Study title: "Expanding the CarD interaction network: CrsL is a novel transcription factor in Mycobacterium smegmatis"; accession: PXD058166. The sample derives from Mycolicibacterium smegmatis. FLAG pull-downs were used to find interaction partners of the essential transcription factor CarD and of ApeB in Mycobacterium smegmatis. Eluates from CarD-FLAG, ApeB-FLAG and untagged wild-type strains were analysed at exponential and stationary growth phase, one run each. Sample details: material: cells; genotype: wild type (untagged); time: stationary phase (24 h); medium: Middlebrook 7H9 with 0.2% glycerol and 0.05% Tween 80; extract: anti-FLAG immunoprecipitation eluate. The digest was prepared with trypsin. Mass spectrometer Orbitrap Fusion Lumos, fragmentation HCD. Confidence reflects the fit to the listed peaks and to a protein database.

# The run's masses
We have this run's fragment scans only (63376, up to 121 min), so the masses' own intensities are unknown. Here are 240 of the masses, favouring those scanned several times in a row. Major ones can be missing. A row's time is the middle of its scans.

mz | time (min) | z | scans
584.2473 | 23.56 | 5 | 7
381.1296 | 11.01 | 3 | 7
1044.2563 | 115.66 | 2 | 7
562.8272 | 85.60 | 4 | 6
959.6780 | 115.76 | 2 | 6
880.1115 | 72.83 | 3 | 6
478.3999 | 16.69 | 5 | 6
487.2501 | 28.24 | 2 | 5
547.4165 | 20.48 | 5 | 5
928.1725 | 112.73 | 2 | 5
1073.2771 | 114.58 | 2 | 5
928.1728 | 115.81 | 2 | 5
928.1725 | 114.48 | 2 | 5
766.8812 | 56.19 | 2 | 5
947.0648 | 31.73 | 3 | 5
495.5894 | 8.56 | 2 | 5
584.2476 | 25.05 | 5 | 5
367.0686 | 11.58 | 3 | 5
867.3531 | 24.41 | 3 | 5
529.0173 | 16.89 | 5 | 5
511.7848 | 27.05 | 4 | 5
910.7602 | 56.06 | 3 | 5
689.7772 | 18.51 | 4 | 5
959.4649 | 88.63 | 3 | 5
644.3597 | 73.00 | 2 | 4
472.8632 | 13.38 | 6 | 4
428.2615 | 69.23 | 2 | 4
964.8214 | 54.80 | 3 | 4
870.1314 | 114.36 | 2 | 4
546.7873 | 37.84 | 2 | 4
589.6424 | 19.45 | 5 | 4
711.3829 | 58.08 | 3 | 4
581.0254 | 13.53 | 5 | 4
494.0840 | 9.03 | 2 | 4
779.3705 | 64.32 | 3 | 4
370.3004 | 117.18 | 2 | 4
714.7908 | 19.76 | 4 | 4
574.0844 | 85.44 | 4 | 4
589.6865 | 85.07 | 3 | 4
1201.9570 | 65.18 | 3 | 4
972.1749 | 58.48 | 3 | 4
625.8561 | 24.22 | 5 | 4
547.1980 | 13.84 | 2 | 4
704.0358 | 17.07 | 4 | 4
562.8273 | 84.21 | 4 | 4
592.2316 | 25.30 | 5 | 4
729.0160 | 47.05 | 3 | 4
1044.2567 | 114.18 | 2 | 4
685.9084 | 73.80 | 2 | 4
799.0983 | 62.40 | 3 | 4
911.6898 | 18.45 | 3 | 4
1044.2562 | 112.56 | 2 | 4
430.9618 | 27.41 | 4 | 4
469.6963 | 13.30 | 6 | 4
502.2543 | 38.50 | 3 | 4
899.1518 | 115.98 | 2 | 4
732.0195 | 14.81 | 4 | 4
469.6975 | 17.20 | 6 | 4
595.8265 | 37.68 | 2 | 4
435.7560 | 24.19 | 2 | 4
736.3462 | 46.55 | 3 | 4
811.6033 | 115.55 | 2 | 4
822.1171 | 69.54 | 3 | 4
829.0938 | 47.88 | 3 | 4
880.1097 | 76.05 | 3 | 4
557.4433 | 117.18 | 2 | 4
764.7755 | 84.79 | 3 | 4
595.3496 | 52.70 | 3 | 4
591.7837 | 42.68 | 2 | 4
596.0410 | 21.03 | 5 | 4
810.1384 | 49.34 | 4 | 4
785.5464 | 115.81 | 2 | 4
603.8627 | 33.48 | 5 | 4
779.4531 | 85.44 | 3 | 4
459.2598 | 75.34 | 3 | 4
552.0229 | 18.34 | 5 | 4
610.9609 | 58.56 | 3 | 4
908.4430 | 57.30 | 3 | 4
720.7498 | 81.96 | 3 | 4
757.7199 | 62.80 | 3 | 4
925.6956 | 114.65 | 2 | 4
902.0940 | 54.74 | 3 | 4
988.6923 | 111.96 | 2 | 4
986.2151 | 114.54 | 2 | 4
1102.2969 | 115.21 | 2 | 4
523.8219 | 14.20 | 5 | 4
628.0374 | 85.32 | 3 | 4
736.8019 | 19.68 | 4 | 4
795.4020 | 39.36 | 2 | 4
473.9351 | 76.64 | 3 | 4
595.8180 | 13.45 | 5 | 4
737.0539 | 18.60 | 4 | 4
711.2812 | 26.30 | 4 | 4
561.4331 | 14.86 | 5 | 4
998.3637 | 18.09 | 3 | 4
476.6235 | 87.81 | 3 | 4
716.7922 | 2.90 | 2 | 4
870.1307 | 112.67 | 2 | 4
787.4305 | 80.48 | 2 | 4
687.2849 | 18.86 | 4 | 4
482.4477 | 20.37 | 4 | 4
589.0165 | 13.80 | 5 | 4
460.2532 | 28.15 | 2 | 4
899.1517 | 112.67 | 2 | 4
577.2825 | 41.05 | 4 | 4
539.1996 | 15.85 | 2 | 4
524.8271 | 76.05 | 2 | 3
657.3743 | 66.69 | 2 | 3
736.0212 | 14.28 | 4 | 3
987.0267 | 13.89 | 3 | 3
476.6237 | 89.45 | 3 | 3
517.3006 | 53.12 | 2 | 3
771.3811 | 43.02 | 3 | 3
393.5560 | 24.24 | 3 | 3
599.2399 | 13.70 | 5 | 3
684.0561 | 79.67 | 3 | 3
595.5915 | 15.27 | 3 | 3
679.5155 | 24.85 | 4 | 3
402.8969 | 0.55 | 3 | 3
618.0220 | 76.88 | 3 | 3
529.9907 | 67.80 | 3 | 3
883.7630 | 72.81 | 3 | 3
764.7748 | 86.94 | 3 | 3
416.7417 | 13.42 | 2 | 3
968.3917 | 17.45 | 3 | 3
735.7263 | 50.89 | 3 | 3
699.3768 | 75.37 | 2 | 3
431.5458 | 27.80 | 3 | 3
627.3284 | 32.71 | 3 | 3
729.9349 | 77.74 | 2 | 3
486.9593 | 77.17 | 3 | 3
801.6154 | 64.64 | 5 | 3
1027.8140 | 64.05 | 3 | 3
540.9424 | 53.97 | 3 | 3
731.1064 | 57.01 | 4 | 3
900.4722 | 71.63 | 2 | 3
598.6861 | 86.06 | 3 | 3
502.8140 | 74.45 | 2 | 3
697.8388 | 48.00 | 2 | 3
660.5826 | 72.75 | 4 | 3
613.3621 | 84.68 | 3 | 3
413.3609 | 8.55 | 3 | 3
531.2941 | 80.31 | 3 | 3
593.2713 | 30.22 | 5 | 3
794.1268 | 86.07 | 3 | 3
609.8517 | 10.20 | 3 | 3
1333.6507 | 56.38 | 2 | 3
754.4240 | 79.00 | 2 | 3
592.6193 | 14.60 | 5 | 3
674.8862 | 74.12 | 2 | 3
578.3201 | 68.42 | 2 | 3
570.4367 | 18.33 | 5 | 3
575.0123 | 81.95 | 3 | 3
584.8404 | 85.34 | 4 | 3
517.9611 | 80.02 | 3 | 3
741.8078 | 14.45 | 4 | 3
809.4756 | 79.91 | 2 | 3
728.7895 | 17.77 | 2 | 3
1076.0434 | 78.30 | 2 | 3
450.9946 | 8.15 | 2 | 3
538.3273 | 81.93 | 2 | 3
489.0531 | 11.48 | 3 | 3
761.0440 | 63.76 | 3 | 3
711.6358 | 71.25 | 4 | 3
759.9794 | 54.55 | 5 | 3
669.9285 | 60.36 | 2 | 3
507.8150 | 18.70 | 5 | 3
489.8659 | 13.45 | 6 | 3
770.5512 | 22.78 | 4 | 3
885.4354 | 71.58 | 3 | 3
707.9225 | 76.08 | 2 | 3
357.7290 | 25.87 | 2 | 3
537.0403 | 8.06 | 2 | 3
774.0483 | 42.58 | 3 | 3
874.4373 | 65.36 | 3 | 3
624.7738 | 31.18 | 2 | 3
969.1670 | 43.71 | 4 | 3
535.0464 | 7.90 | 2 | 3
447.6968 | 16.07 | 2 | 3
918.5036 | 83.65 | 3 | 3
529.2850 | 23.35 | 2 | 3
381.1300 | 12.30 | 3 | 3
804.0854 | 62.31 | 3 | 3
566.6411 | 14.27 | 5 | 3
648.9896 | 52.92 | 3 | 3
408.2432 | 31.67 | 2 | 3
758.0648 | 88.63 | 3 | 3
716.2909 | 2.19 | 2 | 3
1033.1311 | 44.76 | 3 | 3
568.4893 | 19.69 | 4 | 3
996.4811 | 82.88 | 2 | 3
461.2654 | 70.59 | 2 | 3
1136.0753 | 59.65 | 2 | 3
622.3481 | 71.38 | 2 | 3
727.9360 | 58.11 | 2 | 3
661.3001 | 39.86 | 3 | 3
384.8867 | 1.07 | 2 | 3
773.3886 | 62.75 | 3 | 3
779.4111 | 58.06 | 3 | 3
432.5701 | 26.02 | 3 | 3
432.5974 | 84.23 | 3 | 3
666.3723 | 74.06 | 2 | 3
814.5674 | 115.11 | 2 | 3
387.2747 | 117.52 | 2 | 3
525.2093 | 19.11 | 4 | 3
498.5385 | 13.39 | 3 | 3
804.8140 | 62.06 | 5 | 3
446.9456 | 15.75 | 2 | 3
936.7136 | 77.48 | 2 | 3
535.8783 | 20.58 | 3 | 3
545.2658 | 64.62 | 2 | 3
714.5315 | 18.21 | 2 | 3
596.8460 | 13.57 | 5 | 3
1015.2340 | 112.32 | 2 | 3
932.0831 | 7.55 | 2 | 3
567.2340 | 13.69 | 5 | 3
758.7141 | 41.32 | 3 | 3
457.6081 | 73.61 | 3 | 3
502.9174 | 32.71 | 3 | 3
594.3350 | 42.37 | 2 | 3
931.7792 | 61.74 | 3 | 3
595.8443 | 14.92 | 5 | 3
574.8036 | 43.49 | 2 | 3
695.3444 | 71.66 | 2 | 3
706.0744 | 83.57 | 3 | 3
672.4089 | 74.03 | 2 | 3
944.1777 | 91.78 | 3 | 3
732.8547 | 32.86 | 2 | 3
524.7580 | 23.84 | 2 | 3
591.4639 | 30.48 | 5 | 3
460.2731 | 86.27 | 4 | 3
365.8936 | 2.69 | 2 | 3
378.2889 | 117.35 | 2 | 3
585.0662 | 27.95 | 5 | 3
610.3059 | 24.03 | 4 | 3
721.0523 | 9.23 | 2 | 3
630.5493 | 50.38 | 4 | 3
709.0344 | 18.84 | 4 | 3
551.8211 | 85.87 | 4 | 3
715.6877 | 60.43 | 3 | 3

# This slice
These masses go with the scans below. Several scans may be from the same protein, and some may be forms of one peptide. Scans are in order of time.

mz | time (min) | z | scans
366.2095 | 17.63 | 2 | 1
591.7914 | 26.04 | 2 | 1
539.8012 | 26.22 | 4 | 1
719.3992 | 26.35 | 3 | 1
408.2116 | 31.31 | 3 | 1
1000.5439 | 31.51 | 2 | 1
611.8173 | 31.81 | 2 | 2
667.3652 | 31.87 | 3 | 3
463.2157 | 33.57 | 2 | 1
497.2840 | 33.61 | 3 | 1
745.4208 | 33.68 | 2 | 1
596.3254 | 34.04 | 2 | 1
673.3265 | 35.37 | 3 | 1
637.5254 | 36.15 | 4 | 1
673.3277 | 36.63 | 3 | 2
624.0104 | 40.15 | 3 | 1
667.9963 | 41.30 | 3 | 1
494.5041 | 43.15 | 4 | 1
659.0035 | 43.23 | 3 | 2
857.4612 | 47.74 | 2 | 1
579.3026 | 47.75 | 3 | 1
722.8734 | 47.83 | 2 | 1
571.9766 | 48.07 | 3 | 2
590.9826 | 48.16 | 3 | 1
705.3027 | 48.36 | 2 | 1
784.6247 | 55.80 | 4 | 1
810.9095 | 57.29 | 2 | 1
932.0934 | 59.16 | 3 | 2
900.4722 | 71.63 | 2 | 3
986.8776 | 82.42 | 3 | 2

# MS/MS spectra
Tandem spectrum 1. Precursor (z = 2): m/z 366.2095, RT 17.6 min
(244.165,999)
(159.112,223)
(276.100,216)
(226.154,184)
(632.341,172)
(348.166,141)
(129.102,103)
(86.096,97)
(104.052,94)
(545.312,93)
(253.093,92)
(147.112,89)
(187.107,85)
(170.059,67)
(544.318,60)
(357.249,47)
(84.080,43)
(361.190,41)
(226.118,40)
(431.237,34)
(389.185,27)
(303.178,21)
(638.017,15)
Explained peaks: 147.112 y1; 244.165 y2; 357.249 y3; 545.312 y5; 632.341 y6; 187.107 b2; 129.102 y1-H2O; 226.154 y2-H2O; 226.118 b3-H2O; 159.112 a2; 276.100 int SGM; 389.185 int SGMI; 84.080 Imm-K-NH3; 86.096 Imm-L/I; 104.052 Imm-M
Likeliest peptide: VSGMIPK
Assignment confidence: 0.99
From: NADH ubiquinone oxidoreductase 20 kDa subunit (MSMEI_2206, I7G634)

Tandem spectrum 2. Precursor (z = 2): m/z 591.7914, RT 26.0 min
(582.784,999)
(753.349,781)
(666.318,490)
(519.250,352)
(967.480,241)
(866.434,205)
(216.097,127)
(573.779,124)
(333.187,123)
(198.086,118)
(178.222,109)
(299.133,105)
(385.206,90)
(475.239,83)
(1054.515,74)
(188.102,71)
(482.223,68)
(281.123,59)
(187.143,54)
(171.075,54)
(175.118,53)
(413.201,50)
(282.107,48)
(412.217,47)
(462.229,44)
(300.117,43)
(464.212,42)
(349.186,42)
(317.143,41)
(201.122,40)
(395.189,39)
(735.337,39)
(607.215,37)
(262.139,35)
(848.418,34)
Explained peaks: 175.118 y1; 333.187 y3; 462.229 y4; 519.250 y5; 666.318 y6; 753.349 y7; 866.434 y8; 967.480 y9; 1054.515 y10; 216.097 b2; 317.143 b3; 735.337 y7-H2O; 848.418 y8-H2O; 475.239 y9-H2O++; 198.086 b2-H2O; 299.133 b3-H2O; 300.117 b3-NH3; 412.217 b4-H2O; 413.201 b4-NH3; 188.102 a2; 582.784 parent-H2O++; 201.122 int LS
Likeliest peptide: QSTLSFGEGTR
Assignment confidence: 0.99
From: NADH ubiquinone oxidoreductase 20 kDa subunit (MSMEI_2206, I7G634)

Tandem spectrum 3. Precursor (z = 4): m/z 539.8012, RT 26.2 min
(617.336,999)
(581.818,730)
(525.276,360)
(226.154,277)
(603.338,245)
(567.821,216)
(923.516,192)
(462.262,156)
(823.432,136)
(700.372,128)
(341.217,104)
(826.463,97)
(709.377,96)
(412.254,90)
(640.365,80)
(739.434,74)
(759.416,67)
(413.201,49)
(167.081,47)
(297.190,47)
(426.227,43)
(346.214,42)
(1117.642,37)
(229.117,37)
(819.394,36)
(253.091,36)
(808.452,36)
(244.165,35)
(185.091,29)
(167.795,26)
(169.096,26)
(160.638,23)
Explained peaks: 244.165 y2; 341.217 y3; 412.254 y4; 640.365 y6; 739.434 y7; 826.463 y8; 923.516 y9; 462.262 y9++; 426.227 b7++; 525.276 b9++; 581.818 b10++; 617.336 b11++; 709.377 b13++; 823.432 b15++; 226.154 y2-H2O; 808.452 y8-H2O; 700.372 b13-H2O++; 167.081 int PS-H2O; 169.096 int AP; 185.091 int PS; 229.117 int VE; 297.190 int APK; 413.201 int PSVE
Likeliest peptide: RSRPQEPPTLAPSVEVAPKP
Assignment confidence: 0.99
From: Cell wall synthesis protein CwsA (cwsA, A0QNF5)

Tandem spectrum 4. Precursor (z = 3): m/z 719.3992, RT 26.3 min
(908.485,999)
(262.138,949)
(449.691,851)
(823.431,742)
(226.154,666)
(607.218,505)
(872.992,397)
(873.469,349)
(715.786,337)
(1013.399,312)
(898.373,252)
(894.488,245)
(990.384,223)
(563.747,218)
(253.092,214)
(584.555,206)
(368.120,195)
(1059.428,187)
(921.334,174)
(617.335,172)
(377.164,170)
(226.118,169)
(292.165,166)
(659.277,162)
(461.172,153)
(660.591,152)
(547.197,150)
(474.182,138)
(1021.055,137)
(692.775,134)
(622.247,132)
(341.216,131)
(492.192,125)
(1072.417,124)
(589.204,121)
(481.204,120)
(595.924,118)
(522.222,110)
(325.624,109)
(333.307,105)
The same neutral mass as scan 3, at another charge and at about the same time. Recurring here: that scan's b11++, b15++ and y3.
Explained peaks: 341.216 y3; 617.335 b11++; 823.431 b15++; 908.485 b17++; 1021.055 b19++; 226.154 y2-H2O
Likeliest peptide: RSRPQEPPTLAPSVEVAPKP
Assignment confidence: 0.60
From: Cell wall synthesis protein CwsA (cwsA, A0QNF5), if the peptide is right

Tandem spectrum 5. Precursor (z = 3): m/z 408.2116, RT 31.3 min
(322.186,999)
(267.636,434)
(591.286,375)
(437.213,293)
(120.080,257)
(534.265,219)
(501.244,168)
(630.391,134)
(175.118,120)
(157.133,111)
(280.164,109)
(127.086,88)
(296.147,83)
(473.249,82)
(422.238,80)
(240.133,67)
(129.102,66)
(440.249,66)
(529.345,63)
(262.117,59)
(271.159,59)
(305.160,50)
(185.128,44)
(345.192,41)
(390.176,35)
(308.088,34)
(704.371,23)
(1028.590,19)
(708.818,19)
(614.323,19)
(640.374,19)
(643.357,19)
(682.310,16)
Explained peaks: 175.118 y1; 322.186 y2; 437.213 y3; 534.265 y4; 267.636 y4++; 591.286 y5; 296.147 y5++; 704.371 y6; 305.160 y2-NH3; 240.133 b2-H2O; 501.244 b5-H2O; 614.323 b6-H2O; 262.117 int GGF; 120.080 Imm-F
Likeliest peptide: EKGGFLGPDFR
Assignment confidence: 0.99
From: NADH ubiquinone oxidoreductase 20 kDa subunit (MSMEI_2206, I7G634)

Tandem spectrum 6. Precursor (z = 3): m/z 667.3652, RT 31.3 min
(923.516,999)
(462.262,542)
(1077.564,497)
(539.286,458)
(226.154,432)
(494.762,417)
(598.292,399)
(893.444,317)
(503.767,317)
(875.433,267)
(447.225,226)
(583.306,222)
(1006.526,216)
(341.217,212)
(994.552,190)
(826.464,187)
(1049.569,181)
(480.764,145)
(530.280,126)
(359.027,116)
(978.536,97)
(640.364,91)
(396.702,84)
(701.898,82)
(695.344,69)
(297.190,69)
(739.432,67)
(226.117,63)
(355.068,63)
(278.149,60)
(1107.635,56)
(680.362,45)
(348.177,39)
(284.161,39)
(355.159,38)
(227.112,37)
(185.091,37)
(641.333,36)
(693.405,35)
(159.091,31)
Relative to scan 3, the neutral mass is about 156.10 Da lighter. The peaks in common include scan 3's y3, y6, y7, y8, y9 and y9++. Moved by the same mass, divided by the ion's charge: scan 3's b7++ to 348.177 (b6++ here), b9++ to 447.225 (b8++ here), b10++ to 503.767 (b9++ here), b11++ to 539.286 (b10++ here).
Explained peaks: 341.217 y3; 640.364 y6; 739.432 y7; 826.464 y8; 923.516 y9; 462.262 y9++; 994.552 y10; 1107.635 y11; 701.898 y14++; 598.292 b5; 695.344 b6; 348.177 b6++; 396.702 b7++; 893.444 b8; 447.225 b8++; 1006.526 b9; 503.767 b9++; 1077.564 b10; 539.286 b10++; 226.154 y2-H2O; 227.112 b2-NH3; 875.433 b8-H2O; 494.762 b9-H2O++; 530.280 b10-H2O++; 978.536 a9; 1049.569 a10; 185.091 int PS; 226.117 int PQ; 284.161 int PSV; 297.190 int APK; 355.159 int PQE; 583.306 int PSVEVA
Likeliest peptide: SRPQEPPTLAPSVEVAPKP
Assignment confidence: 0.99
From: Cell wall synthesis protein CwsA (cwsA, A0QNF5)

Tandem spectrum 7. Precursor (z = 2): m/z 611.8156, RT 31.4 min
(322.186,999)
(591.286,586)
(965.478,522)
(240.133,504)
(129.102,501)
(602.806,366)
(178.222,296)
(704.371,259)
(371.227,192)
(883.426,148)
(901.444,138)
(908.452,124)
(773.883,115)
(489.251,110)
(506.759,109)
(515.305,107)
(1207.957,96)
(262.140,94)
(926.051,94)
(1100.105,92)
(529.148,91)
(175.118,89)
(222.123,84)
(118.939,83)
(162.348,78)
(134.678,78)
The same neutral mass as scan 5, at another charge and at about the same time. The peaks in common include that scan's y1, y2, y5 and y6.
Explained peaks: 175.118 y1; 322.186 y2; 591.286 y5; 704.371 y6; 908.452 y8; 965.478 y9; 901.444 b9; 240.133 b2-H2O; 883.426 b9-H2O; 602.806 parent-H2O++
Likeliest peptide: EKGGFLGPDFR
Assignment confidence: 0.99
From: NADH ubiquinone oxidoreductase 20 kDa subunit (MSMEI_2206, I7G634)

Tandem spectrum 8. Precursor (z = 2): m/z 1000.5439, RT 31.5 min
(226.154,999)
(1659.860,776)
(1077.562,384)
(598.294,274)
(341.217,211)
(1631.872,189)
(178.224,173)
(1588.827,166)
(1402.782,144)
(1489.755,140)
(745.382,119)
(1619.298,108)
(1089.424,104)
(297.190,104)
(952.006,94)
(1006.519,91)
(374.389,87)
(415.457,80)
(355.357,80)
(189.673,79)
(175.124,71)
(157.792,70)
Same neutral mass as scan 6, in a different charge state and at about the same time. The peaks in common include scan 6's b5, b9, b10 and y3.
Explained peaks: 341.217 y3; 1402.782 y14; 598.294 b5; 1006.519 b9; 1077.562 b10; 1489.755 b14; 745.382 b14++; 1588.827 b15; 1659.860 b16; 226.154 y2-H2O; 1631.872 a16; 297.190 int APK
Likeliest peptide: SRPQEPPTLAPSVEVAPKP
Assignment confidence: 0.85
From: Cell wall synthesis protein CwsA (cwsA, A0QNF5)

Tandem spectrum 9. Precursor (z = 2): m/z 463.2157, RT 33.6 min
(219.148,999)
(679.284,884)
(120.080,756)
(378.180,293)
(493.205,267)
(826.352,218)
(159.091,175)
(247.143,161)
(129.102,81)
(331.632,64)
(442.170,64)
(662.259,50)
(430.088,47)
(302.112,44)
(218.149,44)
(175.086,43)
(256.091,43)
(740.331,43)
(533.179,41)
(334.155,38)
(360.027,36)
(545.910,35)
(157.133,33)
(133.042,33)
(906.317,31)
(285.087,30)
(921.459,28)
Explained peaks: 218.149 y2; 378.180 y3; 493.205 y4; 679.284 y5; 826.352 y6; 247.143 b2; 129.102 y1-H2O; 662.259 y5-NH3; 331.632 y5-NH3++; 219.148 a2; 302.112 int WD; 334.155 int FW; 533.179 int WDC(+57.02)A; 120.080 Imm-F; 133.042 Imm-C(cam); 159.091 Imm-W
Likeliest peptide: VFWDC(+57.02)AK
Assignment confidence: 0.99
From: NADH ubiquinone oxidoreductase 20 kDa subunit (MSMEI_2206, I7G634)

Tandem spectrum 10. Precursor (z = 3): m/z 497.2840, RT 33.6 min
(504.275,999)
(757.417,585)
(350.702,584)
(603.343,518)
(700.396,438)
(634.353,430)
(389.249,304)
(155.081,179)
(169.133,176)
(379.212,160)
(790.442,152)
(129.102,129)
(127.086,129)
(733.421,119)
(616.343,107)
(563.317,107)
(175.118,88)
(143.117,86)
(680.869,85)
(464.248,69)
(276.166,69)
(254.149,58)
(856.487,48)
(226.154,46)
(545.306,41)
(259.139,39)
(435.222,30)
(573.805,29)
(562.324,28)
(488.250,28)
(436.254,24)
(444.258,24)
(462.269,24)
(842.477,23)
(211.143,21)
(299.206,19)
Explained peaks: 175.118 y1; 276.166 y2; 389.249 y3; 504.275 y4; 603.343 y5; 700.396 y6; 350.702 y6++; 757.417 y7; 379.212 y7++; 856.487 y8; 299.206 b3; 462.269 b4; 563.317 b5; 634.353 b6; 733.421 b7; 790.442 b8; 259.139 y2-NH3; 545.306 b5-H2O; 616.343 b6-H2O; 143.117 a2; 127.086 int GP-CO; 155.081 int GP; 254.149 int VGP; 435.222 int YTAV; 464.248 int KYTA
Likeliest peptide: GLKYTAVGPVDITR
Assignment confidence: 0.99
From: Cell wall synthesis protein CwsA (cwsA, A0QNF5)

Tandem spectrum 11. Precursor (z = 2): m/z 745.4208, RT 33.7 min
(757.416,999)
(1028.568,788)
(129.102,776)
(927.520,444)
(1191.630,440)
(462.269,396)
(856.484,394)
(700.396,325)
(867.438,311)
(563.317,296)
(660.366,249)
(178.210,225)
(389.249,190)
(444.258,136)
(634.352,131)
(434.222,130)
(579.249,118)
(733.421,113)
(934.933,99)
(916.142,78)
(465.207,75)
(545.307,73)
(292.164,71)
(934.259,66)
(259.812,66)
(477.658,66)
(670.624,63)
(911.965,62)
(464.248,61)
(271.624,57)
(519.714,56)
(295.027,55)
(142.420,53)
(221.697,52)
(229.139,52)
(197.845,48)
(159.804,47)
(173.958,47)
The same neutral mass as scan 10, at another charge and at about the same time. Recurring here: that scan's b4, b5, b6, b7, y3, y6, y7 and y8.
Explained peaks: 389.249 y3; 700.396 y6; 757.416 y7; 856.484 y8; 927.520 y9; 1028.568 y10; 1191.630 y11; 660.366 y12++; 462.269 b4; 563.317 b5; 634.352 b6; 733.421 b7; 545.307 b5-H2O; 292.164 int KY; 464.248 int KYTA
Likeliest peptide: GLKYTAVGPVDITR
Assignment confidence: 0.99
From: Cell wall synthesis protein CwsA (cwsA, A0QNF5)

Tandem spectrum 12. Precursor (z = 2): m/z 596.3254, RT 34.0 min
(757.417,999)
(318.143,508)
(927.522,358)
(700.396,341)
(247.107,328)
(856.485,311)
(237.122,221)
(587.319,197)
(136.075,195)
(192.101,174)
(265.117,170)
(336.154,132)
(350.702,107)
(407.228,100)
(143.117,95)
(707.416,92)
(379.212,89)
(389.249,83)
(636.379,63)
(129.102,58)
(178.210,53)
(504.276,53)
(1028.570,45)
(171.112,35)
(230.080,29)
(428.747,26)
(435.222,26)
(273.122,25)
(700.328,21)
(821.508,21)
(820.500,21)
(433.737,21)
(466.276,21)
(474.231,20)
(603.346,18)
Relative to scan 11, this peptide measures about 298.19 Da lighter. The peaks in common include that scan's y3, y6, y7, y8, y9 and y10. Shifted by that mass: that scan's b6 to 336.154 (b3 here), b7 to 435.222 (b4 here).
Explained peaks: 389.249 y3; 504.276 y4; 603.346 y5; 700.396 y6; 350.702 y6++; 757.417 y7; 379.212 y7++; 856.485 y8; 428.747 y8++; 927.522 y9; 1028.570 y10; 265.117 b2; 336.154 b3; 435.222 b4; 247.107 b2-H2O; 318.143 b3-H2O; 474.231 b5-H2O; 237.122 a2; 407.228 a4; 587.319 parent-H2O++; 143.117 int AV-CO; 171.112 int AV; 136.075 Imm-Y
Likeliest peptide: YTAVGPVDITR
Assignment confidence: 0.90
From: Cell wall synthesis protein CwsA (cwsA, A0QNF5)

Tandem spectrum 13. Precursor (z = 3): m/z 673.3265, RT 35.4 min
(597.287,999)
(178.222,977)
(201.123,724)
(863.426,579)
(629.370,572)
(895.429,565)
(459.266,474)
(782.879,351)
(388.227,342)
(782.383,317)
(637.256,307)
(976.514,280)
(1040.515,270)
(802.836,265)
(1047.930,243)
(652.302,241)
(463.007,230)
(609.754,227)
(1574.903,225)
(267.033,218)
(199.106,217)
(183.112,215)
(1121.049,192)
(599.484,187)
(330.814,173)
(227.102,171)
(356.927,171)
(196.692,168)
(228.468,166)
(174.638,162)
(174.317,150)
Explained peaks: 388.227 y4; 459.266 y5; 629.370 y7; 1040.515 y10; 782.383 y15++; 895.429 y17++; 597.287 y17+++; 976.514 y10-CH4SO; 863.426 y17-CH4SO++; 201.123 a2; 637.256 int PEGTDH; 782.879 y15++ M+1
Likeliest peptide: EVPEGTDHLTYM(+15.99)GLAAAAR
Assignment confidence: 0.90
From: NADH ubiquinone oxidoreductase 20 kDa subunit (MSMEI_2206, I7G634)

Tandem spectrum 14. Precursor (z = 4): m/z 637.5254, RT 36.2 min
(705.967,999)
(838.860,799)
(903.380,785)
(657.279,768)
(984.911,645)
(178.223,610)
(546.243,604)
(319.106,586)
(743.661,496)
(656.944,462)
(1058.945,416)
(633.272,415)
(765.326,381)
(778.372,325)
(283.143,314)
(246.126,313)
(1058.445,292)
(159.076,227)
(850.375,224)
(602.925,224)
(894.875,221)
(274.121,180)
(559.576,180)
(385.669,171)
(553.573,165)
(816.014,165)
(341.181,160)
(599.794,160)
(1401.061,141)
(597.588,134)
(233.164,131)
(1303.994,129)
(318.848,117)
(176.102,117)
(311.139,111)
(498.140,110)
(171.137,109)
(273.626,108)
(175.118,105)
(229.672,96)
Explained peaks: 175.118 y1; 546.243 y4; 273.626 y4++; 633.272 y5; 385.669 y6++; 765.326 y13++; 559.576 y14+++; 903.380 y15++; 984.911 y16++; 656.944 y16+++; 1058.445 y17++; 705.967 y17+++; 743.661 y18+++; 816.014 y20+++; 159.076 b2; 319.106 b3; 894.875 y15-NH3++; 246.126 int C(+57.02)L-CO; 274.121 int C(+57.02)L; 283.143 int FY-CO; 311.139 int FY; 657.279 y16+++ M+1; 1058.945 y17++ M+1
Likeliest peptide: TGC(+57.02)LFYEFGC(+57.02)RGPMTHSPC(+57.02)NR
Assignment confidence: 0.99
From: NADH ubiquinone oxidoreductase 20 kDa subunit (MSMEI_2206, I7G634)

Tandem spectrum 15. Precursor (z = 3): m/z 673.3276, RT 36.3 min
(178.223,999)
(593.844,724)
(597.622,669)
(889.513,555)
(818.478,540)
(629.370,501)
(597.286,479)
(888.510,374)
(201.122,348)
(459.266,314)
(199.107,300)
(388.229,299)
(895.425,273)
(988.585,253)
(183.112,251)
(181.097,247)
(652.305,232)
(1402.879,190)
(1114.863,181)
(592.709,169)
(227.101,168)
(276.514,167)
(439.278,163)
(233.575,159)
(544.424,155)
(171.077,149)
Same precursor as scan 13. The peaks in common include that scan's y4, y5, y7, y17++ and y17+++.
Explained peaks: 388.229 y4; 459.266 y5; 629.370 y7; 895.425 y17++; 597.286 y17+++; 201.122 a2; 597.622 y17+++ M+1
Likeliest peptide: EVPEGTDHLTYM(+15.99)GLAAAAR
Assignment confidence: 0.60
From: NADH ubiquinone oxidoreductase 20 kDa subunit (MSMEI_2206, I7G634), if the peptide is right

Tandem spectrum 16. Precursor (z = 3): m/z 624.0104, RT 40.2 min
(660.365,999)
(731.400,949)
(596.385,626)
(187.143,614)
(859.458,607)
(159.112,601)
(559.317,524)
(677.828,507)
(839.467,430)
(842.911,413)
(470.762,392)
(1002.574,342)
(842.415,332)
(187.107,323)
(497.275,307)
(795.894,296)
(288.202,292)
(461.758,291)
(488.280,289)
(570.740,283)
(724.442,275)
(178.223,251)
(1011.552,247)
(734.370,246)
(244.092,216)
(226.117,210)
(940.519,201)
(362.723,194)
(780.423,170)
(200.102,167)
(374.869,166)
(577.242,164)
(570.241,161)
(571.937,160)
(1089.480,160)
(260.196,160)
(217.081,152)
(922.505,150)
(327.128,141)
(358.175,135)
Explained peaks: 288.202 y2; 488.280 y4; 559.317 y5; 660.365 y6; 731.400 y7; 859.458 y8; 596.385 b6; 724.442 b8; 362.723 b8++; 839.467 b9; 940.519 b10; 470.762 b10++; 1011.552 b11; 922.505 b10-H2O; 461.758 b10-H2O++; 497.275 b11-H2O++; 200.102 int AQ; 217.081 int DT; 244.092 int GAD
Likeliest peptide: RGVLGIGADTAQATAAELR
Assignment confidence: 0.99
From: Cell wall synthesis protein CwsA (cwsA, A0QNF5)

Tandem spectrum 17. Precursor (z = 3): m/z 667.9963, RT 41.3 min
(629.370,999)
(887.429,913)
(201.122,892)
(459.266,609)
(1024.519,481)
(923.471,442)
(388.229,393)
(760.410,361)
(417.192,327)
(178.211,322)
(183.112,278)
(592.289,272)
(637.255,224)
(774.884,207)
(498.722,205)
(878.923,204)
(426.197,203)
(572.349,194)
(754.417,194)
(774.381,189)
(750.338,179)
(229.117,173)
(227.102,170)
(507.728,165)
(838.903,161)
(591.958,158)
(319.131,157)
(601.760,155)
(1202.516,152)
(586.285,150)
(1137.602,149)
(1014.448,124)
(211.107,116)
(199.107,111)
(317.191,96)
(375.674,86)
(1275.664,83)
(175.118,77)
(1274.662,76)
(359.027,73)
Relative to scan 13, this peptide measures about 15.99 Da lighter. The peaks in common include that scan's y4, y5 and y7. Shifted by that mass, divided by the ion's charge: that scan's y10 to 1024.519, y15++ to 774.381, y17++ to 887.429, y17+++ to 591.958.
Explained peaks: 175.118 y1; 317.191 y3; 388.229 y4; 459.266 y5; 572.349 y6; 629.370 y7; 760.410 y8; 923.471 y9; 1024.519 y10; 1137.602 y11; 1274.662 y12; 774.381 y15++; 838.903 y16++; 887.429 y17++; 591.958 y17+++; 229.117 b2; 211.107 b2-H2O; 201.122 a2; 199.107 int PE-CO; 227.102 int PE; 637.255 int PEGTDH; 592.289 y17+++ M+1; 774.884 y15++ M+1; 1275.664 y12 M+1
Likeliest peptide: EVPEGTDHLTYMGLAAAAR
Assignment confidence: 0.99
From: NADH ubiquinone oxidoreductase 20 kDa subunit (MSMEI_2206, I7G634)

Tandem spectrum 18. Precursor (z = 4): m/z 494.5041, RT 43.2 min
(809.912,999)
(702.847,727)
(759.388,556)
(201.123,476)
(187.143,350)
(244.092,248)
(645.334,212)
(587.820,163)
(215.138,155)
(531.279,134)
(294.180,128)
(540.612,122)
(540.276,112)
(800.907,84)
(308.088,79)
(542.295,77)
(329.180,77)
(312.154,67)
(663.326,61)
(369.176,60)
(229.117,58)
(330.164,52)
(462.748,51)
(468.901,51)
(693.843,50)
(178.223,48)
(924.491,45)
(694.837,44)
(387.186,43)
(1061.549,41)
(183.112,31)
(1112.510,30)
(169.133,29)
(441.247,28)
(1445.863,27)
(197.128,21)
Explained peaks: 294.180 y2; 441.247 y3; 542.295 y4; 924.491 y7; 462.748 y7++; 1061.549 y8; 531.279 y8++; 587.820 y9++; 645.334 y10++; 702.847 y11++; 468.901 y11+++; 759.388 y12++; 809.912 y13++; 540.276 y13+++; 244.092 b3; 693.843 y11-H2O++; 800.907 y13-H2O++; 187.143 int IT-CO; 197.128 int IT-H2O; 201.123 int DI-CO; 215.138 int IT; 229.117 int DI; 312.154 int DIT-H2O; 330.164 int DIT; 387.186 int GDIT; 540.612 y13+++ M+1
Likeliest peptide: AGDITLDDLHRPETFFK
Assignment confidence: 0.99
From: NADH ubiquinone oxidoreductase 20 kDa subunit (MSMEI_2206, I7G634)

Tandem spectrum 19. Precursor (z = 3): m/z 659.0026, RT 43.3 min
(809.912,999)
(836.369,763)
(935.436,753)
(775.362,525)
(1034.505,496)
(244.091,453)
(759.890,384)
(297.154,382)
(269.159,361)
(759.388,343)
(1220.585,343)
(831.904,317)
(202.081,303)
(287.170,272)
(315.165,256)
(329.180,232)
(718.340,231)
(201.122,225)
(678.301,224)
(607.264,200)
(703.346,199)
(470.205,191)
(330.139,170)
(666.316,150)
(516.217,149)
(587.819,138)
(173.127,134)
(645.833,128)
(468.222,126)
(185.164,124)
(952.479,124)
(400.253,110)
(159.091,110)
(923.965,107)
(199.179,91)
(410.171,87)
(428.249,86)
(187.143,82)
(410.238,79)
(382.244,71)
Same neutral mass as scan 18, in a different charge state and at about the same time. Recurring here: that scan's b3, y9++, y12++ and y13++.
Explained peaks: 587.819 y9++; 759.388 y12++; 809.912 y13++; 923.965 y15++; 952.479 y16++; 244.091 b3; 759.890 y12++ M+1
Likeliest peptide: AGDITLDDLHRPETFFK
Assignment confidence: 0.90
From: NADH ubiquinone oxidoreductase 20 kDa subunit (MSMEI_2206, I7G634)

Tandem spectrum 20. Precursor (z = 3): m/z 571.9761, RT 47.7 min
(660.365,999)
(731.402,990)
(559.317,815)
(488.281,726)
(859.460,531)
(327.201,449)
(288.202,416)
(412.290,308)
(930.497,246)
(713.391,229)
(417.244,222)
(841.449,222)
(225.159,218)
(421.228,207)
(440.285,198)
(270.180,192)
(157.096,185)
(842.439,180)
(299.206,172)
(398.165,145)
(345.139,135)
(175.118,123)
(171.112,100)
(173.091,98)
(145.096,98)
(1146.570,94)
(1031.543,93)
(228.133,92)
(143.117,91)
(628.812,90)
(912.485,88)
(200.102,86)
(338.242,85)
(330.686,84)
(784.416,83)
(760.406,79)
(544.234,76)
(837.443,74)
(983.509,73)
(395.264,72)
Compared with scan 16, the neutral mass is about 156.10 Da lighter. Recurring here: that scan's y2, y4, y5, y6, y7 and y8. Shifted by that mass: that scan's b6 to 440.285 (b5 here), b10 to 784.416 (b9 here).
Explained peaks: 175.118 y1; 288.202 y2; 417.244 y3; 488.281 y4; 559.317 y5; 660.365 y6; 330.686 y6++; 731.402 y7; 859.460 y8; 930.497 y9; 1031.543 y10; 1146.570 y11; 157.096 b2; 270.180 b3; 327.201 b4; 440.285 b5; 784.416 b9; 983.509 b11; 713.391 y7-H2O; 841.449 y8-H2O; 842.439 y8-NH3; 421.228 y8-H2O++; 912.485 y9-H2O; 628.812 y13-H2O++; 837.443 b10-H2O; 299.206 a4; 412.290 a5; 143.117 int LG-CO; 145.096 int TA-CO; 171.112 int LG; 173.091 int TA; 200.102 int AQ; 228.133 int GIG; 345.139 int GADT
Likeliest peptide: GVLGIGADTAQATAAELR
Assignment confidence: 0.99
From: Cell wall synthesis protein CwsA (cwsA, A0QNF5)

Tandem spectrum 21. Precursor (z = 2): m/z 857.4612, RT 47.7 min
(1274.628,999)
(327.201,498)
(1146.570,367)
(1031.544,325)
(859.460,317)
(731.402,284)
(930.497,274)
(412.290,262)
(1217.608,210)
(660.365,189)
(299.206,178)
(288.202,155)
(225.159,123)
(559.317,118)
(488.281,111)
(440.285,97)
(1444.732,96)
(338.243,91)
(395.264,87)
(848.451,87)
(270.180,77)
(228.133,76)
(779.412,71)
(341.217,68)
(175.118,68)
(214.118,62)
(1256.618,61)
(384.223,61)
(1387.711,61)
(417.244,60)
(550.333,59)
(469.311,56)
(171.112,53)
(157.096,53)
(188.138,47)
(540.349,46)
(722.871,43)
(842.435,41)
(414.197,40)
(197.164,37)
The same neutral mass as scan 20, at another charge and at about the same time. Recurring here: that scan's y4, y5, y6, y7, y8, y9, y10 and y11.
Explained peaks: 175.118 y1; 288.202 y2; 417.244 y3; 488.281 y4; 559.317 y5; 660.365 y6; 731.402 y7; 859.460 y8; 930.497 y9; 1031.544 y10; 1146.570 y11; 1217.608 y12; 1274.628 y13; 1387.711 y14; 1444.732 y15; 722.871 y15++; 779.412 y16++; 157.096 b2; 270.180 b3; 327.201 b4; 440.285 b5; 842.435 y8-NH3; 1256.618 y13-H2O; 550.333 b7-H2O; 299.206 a4; 412.290 a5; 848.451 parent-H2O++; 171.112 int LG; 228.133 int GIG; 341.217 int LGIG
Likeliest peptide: GVLGIGADTAQATAAELR
Assignment confidence: 0.99
From: Cell wall synthesis protein CwsA (cwsA, A0QNF5)

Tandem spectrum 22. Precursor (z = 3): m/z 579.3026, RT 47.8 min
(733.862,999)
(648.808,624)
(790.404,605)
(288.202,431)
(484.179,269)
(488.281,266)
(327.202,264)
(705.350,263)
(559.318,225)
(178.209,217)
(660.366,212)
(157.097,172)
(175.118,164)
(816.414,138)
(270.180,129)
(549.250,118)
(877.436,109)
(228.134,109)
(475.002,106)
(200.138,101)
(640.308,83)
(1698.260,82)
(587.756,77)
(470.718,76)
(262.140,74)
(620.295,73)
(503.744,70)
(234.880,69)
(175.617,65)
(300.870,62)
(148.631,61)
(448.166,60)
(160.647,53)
Compared with scan 21, the neutral mass is about 21.98 Da heavier. Recurring here: scan 21's b2, b3, b4, y1, y2, y4, y5 and y6. Moved by the same mass, divided by the ion's charge: scan 21's y15++ to 733.862, y16++ to 790.404.
Explained peaks: 175.118 y1; 288.202 y2; 488.281 y4; 559.318 y5; 660.366 y6; 620.295 y12++; 648.808 y13++; 733.862 y15++; 790.404 y16++; 157.097 b2; 270.180 b3; 327.202 b4; 705.350 b8; 877.436 b10; 228.134 int GIG
Likeliest peptide: GVLGIGADTAQATAAELR and a sodium ion in place of a proton (+21.982 Da), position not fixed by the fragments
Assignment confidence: 0.90
From: Cell wall synthesis protein CwsA (cwsA, A0QNF5)

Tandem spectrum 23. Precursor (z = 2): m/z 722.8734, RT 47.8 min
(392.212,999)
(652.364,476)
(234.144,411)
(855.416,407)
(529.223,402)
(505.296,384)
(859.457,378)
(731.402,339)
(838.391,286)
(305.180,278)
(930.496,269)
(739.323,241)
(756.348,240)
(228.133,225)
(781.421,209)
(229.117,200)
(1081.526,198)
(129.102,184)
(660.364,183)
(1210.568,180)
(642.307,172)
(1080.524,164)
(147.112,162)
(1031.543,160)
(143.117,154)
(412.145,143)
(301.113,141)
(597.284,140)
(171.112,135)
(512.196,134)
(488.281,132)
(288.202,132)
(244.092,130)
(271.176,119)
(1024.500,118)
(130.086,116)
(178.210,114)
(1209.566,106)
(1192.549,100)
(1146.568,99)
Against scan 20, this peptide measures about 269.17 Da lighter. Recurring here: scan 20's y2, y4, y6, y7, y8, y9, y10 and y11. Shifted by that mass: scan 20's b5 to 171.112 (b2 here).
Explained peaks: 288.202 y2; 488.281 y4; 660.364 y6; 731.402 y7; 859.457 y8; 930.496 y9; 1031.543 y10; 1146.568 y11; 171.112 b2; 228.133 b3; 271.176 y2-NH3; 143.117 a2; 244.092 int GAD
Likeliest peptide: GIGADTAQATAAELR
Assignment confidence: 0.99
From: Cell wall synthesis protein CwsA (cwsA, A0QNF5)

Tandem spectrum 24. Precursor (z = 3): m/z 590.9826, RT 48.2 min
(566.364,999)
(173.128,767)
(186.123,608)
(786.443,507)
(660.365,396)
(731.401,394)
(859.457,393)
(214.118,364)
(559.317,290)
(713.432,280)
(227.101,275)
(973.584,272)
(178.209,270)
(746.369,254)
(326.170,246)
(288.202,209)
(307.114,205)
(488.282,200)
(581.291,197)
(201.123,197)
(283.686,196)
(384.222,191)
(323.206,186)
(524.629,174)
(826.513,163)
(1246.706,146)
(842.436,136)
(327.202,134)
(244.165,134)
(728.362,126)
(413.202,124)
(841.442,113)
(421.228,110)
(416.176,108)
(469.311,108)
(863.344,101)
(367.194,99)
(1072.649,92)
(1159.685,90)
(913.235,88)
Against scan 21, the neutral mass is about 57.02 Da heavier. Recurring here: scan 21's y2, y4, y5, y6, y7 and y8. Shifted by that mass: that scan's b2 to 214.118, b3 to 327.202, b4 to 384.222.
Explained peaks: 288.202 y2; 488.282 y4; 559.317 y5; 660.365 y6; 731.401 y7; 859.457 y8; 214.118 b2; 327.202 b3; 384.222 b4; 841.442 b9; 842.436 y8-NH3; 421.228 y8-H2O++; 186.123 a2; 416.176 int DTAQ
Likeliest peptide: (+57.02)-GVLGIGADTAQATAAELR
Assignment confidence: 0.70
From: Cell wall synthesis protein CwsA (cwsA, A0QNF5), if the peptide is right

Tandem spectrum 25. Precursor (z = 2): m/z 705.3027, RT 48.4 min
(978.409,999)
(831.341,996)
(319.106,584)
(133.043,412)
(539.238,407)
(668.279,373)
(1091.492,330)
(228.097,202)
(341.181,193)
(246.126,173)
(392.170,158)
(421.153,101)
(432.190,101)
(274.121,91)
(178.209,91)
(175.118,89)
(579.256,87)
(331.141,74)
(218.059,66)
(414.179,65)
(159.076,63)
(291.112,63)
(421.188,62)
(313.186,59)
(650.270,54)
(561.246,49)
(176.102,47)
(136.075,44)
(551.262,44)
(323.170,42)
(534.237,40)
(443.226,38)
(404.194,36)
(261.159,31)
Compared with scan 14, the neutral mass is about 1137.48 Da lighter. Shared peaks include that scan's b2, b3 and y1.
Explained peaks: 175.118 y1; 392.170 y3; 539.238 y4; 668.279 y5; 831.341 y6; 978.409 y7; 1091.492 y8; 159.076 b2; 319.106 b3; 432.190 b4; 579.256 b5; 650.270 y5-H2O; 414.179 b4-H2O; 561.246 b5-H2O; 291.112 a3; 404.194 a4; 551.262 a5; 218.059 int GC(+57.02); 246.126 int C(+57.02)L-CO; 261.159 int LF; 274.121 int C(+57.02)L; 331.141 int GC(+57.02)L; 421.188 int C(+57.02)LF; 133.043 Imm-C(cam); 136.075 Imm-Y
Likeliest peptide: TGC(+57.02)LFYEFGC(+57.02)R
Assignment confidence: 0.99
From: NADH ubiquinone oxidoreductase 20 kDa subunit (MSMEI_2206, I7G634)

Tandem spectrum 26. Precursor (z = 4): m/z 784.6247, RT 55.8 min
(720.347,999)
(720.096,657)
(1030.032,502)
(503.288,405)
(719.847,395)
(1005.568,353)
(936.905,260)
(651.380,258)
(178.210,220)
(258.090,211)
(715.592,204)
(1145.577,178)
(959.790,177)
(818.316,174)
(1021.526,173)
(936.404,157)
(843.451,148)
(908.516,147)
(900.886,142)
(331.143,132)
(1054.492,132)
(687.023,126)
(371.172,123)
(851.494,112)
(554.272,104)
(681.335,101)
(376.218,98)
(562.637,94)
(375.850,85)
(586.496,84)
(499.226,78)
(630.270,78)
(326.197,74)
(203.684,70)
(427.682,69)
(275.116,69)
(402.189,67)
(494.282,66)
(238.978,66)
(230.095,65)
Explained peaks: 376.218 y3; 651.380 y5; 326.197 y5++; 851.494 y7; 908.516 y8; 1005.568 y9; 503.288 y9++; 843.451 y15++; 562.637 y15+++; 1030.032 y18++; 687.023 y18+++; 719.847 y25++++; 630.270 b6; 494.282 y9-H2O++; 1021.526 y18-NH3++; 331.143 int C(+57.02)LG; 371.172 int PC(+57.02)L; 681.335 int PHFDLA; 720.096 y25++++ M+1; 720.347 y25++++ M+2
Likeliest peptide: AGMPC(+57.02)LGC(+57.02)TEPEFPHFDLAPGTVFKTQK
Assignment confidence: 0.90
From: NADH ubiquinone oxidoreductase 20 kDa subunit (MSMEI_2206, I7G634)

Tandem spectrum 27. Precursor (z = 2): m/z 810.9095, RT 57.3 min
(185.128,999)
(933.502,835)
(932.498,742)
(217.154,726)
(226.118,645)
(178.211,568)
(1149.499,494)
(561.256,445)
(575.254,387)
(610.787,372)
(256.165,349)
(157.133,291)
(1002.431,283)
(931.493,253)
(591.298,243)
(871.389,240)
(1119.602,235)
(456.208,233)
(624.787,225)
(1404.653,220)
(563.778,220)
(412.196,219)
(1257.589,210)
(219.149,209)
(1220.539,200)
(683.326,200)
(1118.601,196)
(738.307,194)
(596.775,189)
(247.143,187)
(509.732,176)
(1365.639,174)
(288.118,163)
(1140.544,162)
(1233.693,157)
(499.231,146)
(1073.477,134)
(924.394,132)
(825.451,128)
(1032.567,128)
Explained peaks: 217.154 y2; 1140.544 y9; 1365.639 y11; 683.326 y11++; 185.128 b2; 256.165 b3; 563.778 b10++; 1257.589 b11; 1404.653 b12; 157.133 a2; 412.196 int PQW; 499.231 int PQWS
Likeliest peptide: IAAPQWSKEDMFVV
Assignment confidence: 0.90
From: NADH ubiquinone oxidoreductase 20 kDa subunit (MSMEI_2206, I7G634)

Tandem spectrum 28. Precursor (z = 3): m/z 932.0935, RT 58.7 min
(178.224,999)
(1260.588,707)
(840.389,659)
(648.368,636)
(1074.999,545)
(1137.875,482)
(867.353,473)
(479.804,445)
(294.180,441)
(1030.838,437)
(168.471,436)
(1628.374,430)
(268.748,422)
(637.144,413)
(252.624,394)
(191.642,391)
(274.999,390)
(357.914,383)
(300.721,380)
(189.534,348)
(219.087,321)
Explained peaks: 294.180 y2; 648.368 y6; 1074.999 y19++
Likeliest peptide: AGM(+15.99)PC(+57.02)LGC(+57.02)TEPEFPHFDLAPGTVFK
Assignment confidence: 0.60
From: NADH ubiquinone oxidoreductase 20 kDa subunit (MSMEI_2206, I7G634), if the peptide is right

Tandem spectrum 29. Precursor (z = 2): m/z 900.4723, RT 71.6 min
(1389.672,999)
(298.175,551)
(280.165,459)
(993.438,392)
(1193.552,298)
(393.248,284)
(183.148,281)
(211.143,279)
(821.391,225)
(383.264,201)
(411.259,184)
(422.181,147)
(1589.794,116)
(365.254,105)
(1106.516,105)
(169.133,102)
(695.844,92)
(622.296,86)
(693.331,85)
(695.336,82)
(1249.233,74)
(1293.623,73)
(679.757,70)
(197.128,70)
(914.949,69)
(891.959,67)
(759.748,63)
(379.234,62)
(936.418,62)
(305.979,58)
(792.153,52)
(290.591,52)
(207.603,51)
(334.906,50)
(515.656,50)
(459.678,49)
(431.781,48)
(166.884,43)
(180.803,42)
Explained peaks: no assignments
Likeliest peptide: no peptide assigned

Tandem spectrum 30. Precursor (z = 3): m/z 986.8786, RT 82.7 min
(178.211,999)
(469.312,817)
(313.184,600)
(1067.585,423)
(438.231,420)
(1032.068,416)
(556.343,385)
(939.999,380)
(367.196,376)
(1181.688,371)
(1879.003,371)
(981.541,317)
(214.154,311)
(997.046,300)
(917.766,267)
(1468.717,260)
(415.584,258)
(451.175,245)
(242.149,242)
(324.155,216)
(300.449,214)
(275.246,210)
Explained peaks: 469.312 y4; 556.343 y5; 1181.688 y11; 1879.003 y17; 1032.068 y19++; 1067.585 y20++; 242.149 b2; 313.184 b3; 367.196 b4-NH3; 438.231 b5-NH3; 214.154 a2
Likeliest peptide: QLAAAAEAVAALPETIQEAVQEVVSPPKK
Assignment confidence: 0.90
From: Cell wall synthesis protein CwsA (cwsA, A0QNF5)

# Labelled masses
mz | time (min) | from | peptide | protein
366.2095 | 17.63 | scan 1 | VSGMIPK | NADH ubiquinone oxidoreductase 20 kDa subunit (I7G634)
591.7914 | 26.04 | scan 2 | QSTLSFGEGTR | NADH ubiquinone oxidoreductase 20 kDa subunit (I7G634)
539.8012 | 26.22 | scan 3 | RSRPQEPPTLAPSVEVAPKP | cwsA
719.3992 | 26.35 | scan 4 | RSRPQEPPTLAPSVEVAPKP (uncertain) | cwsA, if the peptide is right
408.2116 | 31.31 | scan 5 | EKGGFLGPDFR | NADH ubiquinone oxidoreductase 20 kDa subunit (I7G634)
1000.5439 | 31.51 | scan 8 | SRPQEPPTLAPSVEVAPKP | cwsA
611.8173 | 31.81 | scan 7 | EKGGFLGPDFR | NADH ubiquinone oxidoreductase 20 kDa subunit (I7G634)
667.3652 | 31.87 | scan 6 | SRPQEPPTLAPSVEVAPKP | cwsA
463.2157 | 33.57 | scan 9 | VFWDC(+57.02)AK | NADH ubiquinone oxidoreductase 20 kDa subunit (I7G634)
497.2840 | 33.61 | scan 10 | GLKYTAVGPVDITR | cwsA
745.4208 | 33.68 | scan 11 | GLKYTAVGPVDITR | cwsA
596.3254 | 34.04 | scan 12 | YTAVGPVDITR | cwsA
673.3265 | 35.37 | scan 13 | EVPEGTDHLTYM(+15.99)GLAAAAR | NADH ubiquinone oxidoreductase 20 kDa subunit (I7G634)
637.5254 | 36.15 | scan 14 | TGC(+57.02)LFYEFGC(+57.02)RGPMTHSPC(+57.02)NR | NADH ubiquinone oxidoreductase 20 kDa subunit (I7G634)
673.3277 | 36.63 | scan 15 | EVPEGTDHLTYM(+15.99)GLAAAAR (uncertain) | NADH ubiquinone oxidoreductase 20 kDa subunit (I7G634), if the peptide is right
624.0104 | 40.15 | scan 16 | RGVLGIGADTAQATAAELR | cwsA
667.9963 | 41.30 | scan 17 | EVPEGTDHLTYMGLAAAAR | NADH ubiquinone oxidoreductase 20 kDa subunit (I7G634)
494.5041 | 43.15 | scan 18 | AGDITLDDLHRPETFFK | NADH ubiquinone oxidoreductase 20 kDa subunit (I7G634)
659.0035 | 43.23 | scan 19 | AGDITLDDLHRPETFFK | NADH ubiquinone oxidoreductase 20 kDa subunit (I7G634)
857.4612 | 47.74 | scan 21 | GVLGIGADTAQATAAELR | cwsA
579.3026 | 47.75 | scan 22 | GVLGIGADTAQATAAELR with a sodium ion in place of a proton (+21.982 Da); the site is not settled | cwsA
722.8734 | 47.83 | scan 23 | GIGADTAQATAAELR | cwsA
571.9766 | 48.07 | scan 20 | GVLGIGADTAQATAAELR | cwsA
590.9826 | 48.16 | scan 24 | (+57.02)-GVLGIGADTAQATAAELR (uncertain) | cwsA, if the peptide is right
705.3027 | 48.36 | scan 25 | TGC(+57.02)LFYEFGC(+57.02)R | NADH ubiquinone oxidoreductase 20 kDa subunit (I7G634)
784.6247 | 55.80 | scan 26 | AGMPC(+57.02)LGC(+57.02)TEPEFPHFDLAPGTVFKTQK | NADH ubiquinone oxidoreductase 20 kDa subunit (I7G634)
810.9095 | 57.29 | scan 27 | IAAPQWSKEDMFVV | NADH ubiquinone oxidoreductase 20 kDa subunit (I7G634)
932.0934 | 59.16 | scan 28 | AGM(+15.99)PC(+57.02)LGC(+57.02)TEPEFPHFDLAPGTVFK (uncertain) | NADH ubiquinone oxidoreductase 20 kDa subunit (I7G634), if the peptide is right
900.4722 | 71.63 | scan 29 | unlabelled | -
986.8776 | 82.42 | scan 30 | QLAAAAEAVAALPETIQEAVQEVVSPPKK | cwsA

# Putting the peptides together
- Scans 1, 2, 5, 7, 9, 13, 14, 17, 18, 19, 25, 26 and 27: 10 peptides of NADH ubiquinone oxidoreductase 20 kDa subunit (MSMEI_2206, I7G634). These scans cover residues 55-61, 138-148, 180-196, 213-244 and 256-323 of its 323 residues. Scans 15 and 28 may belong here too.
- Scans 3, 6, 8, 10, 11, 12, 16, 20, 21, 22, 23 and 30: 8 peptides of Cell wall synthesis protein CwsA (cwsA, A0QNF5). These scans cover residues 18-49, 60-88 and 117-136 of its 136 residues. Scans 4 and 24 may belong here too.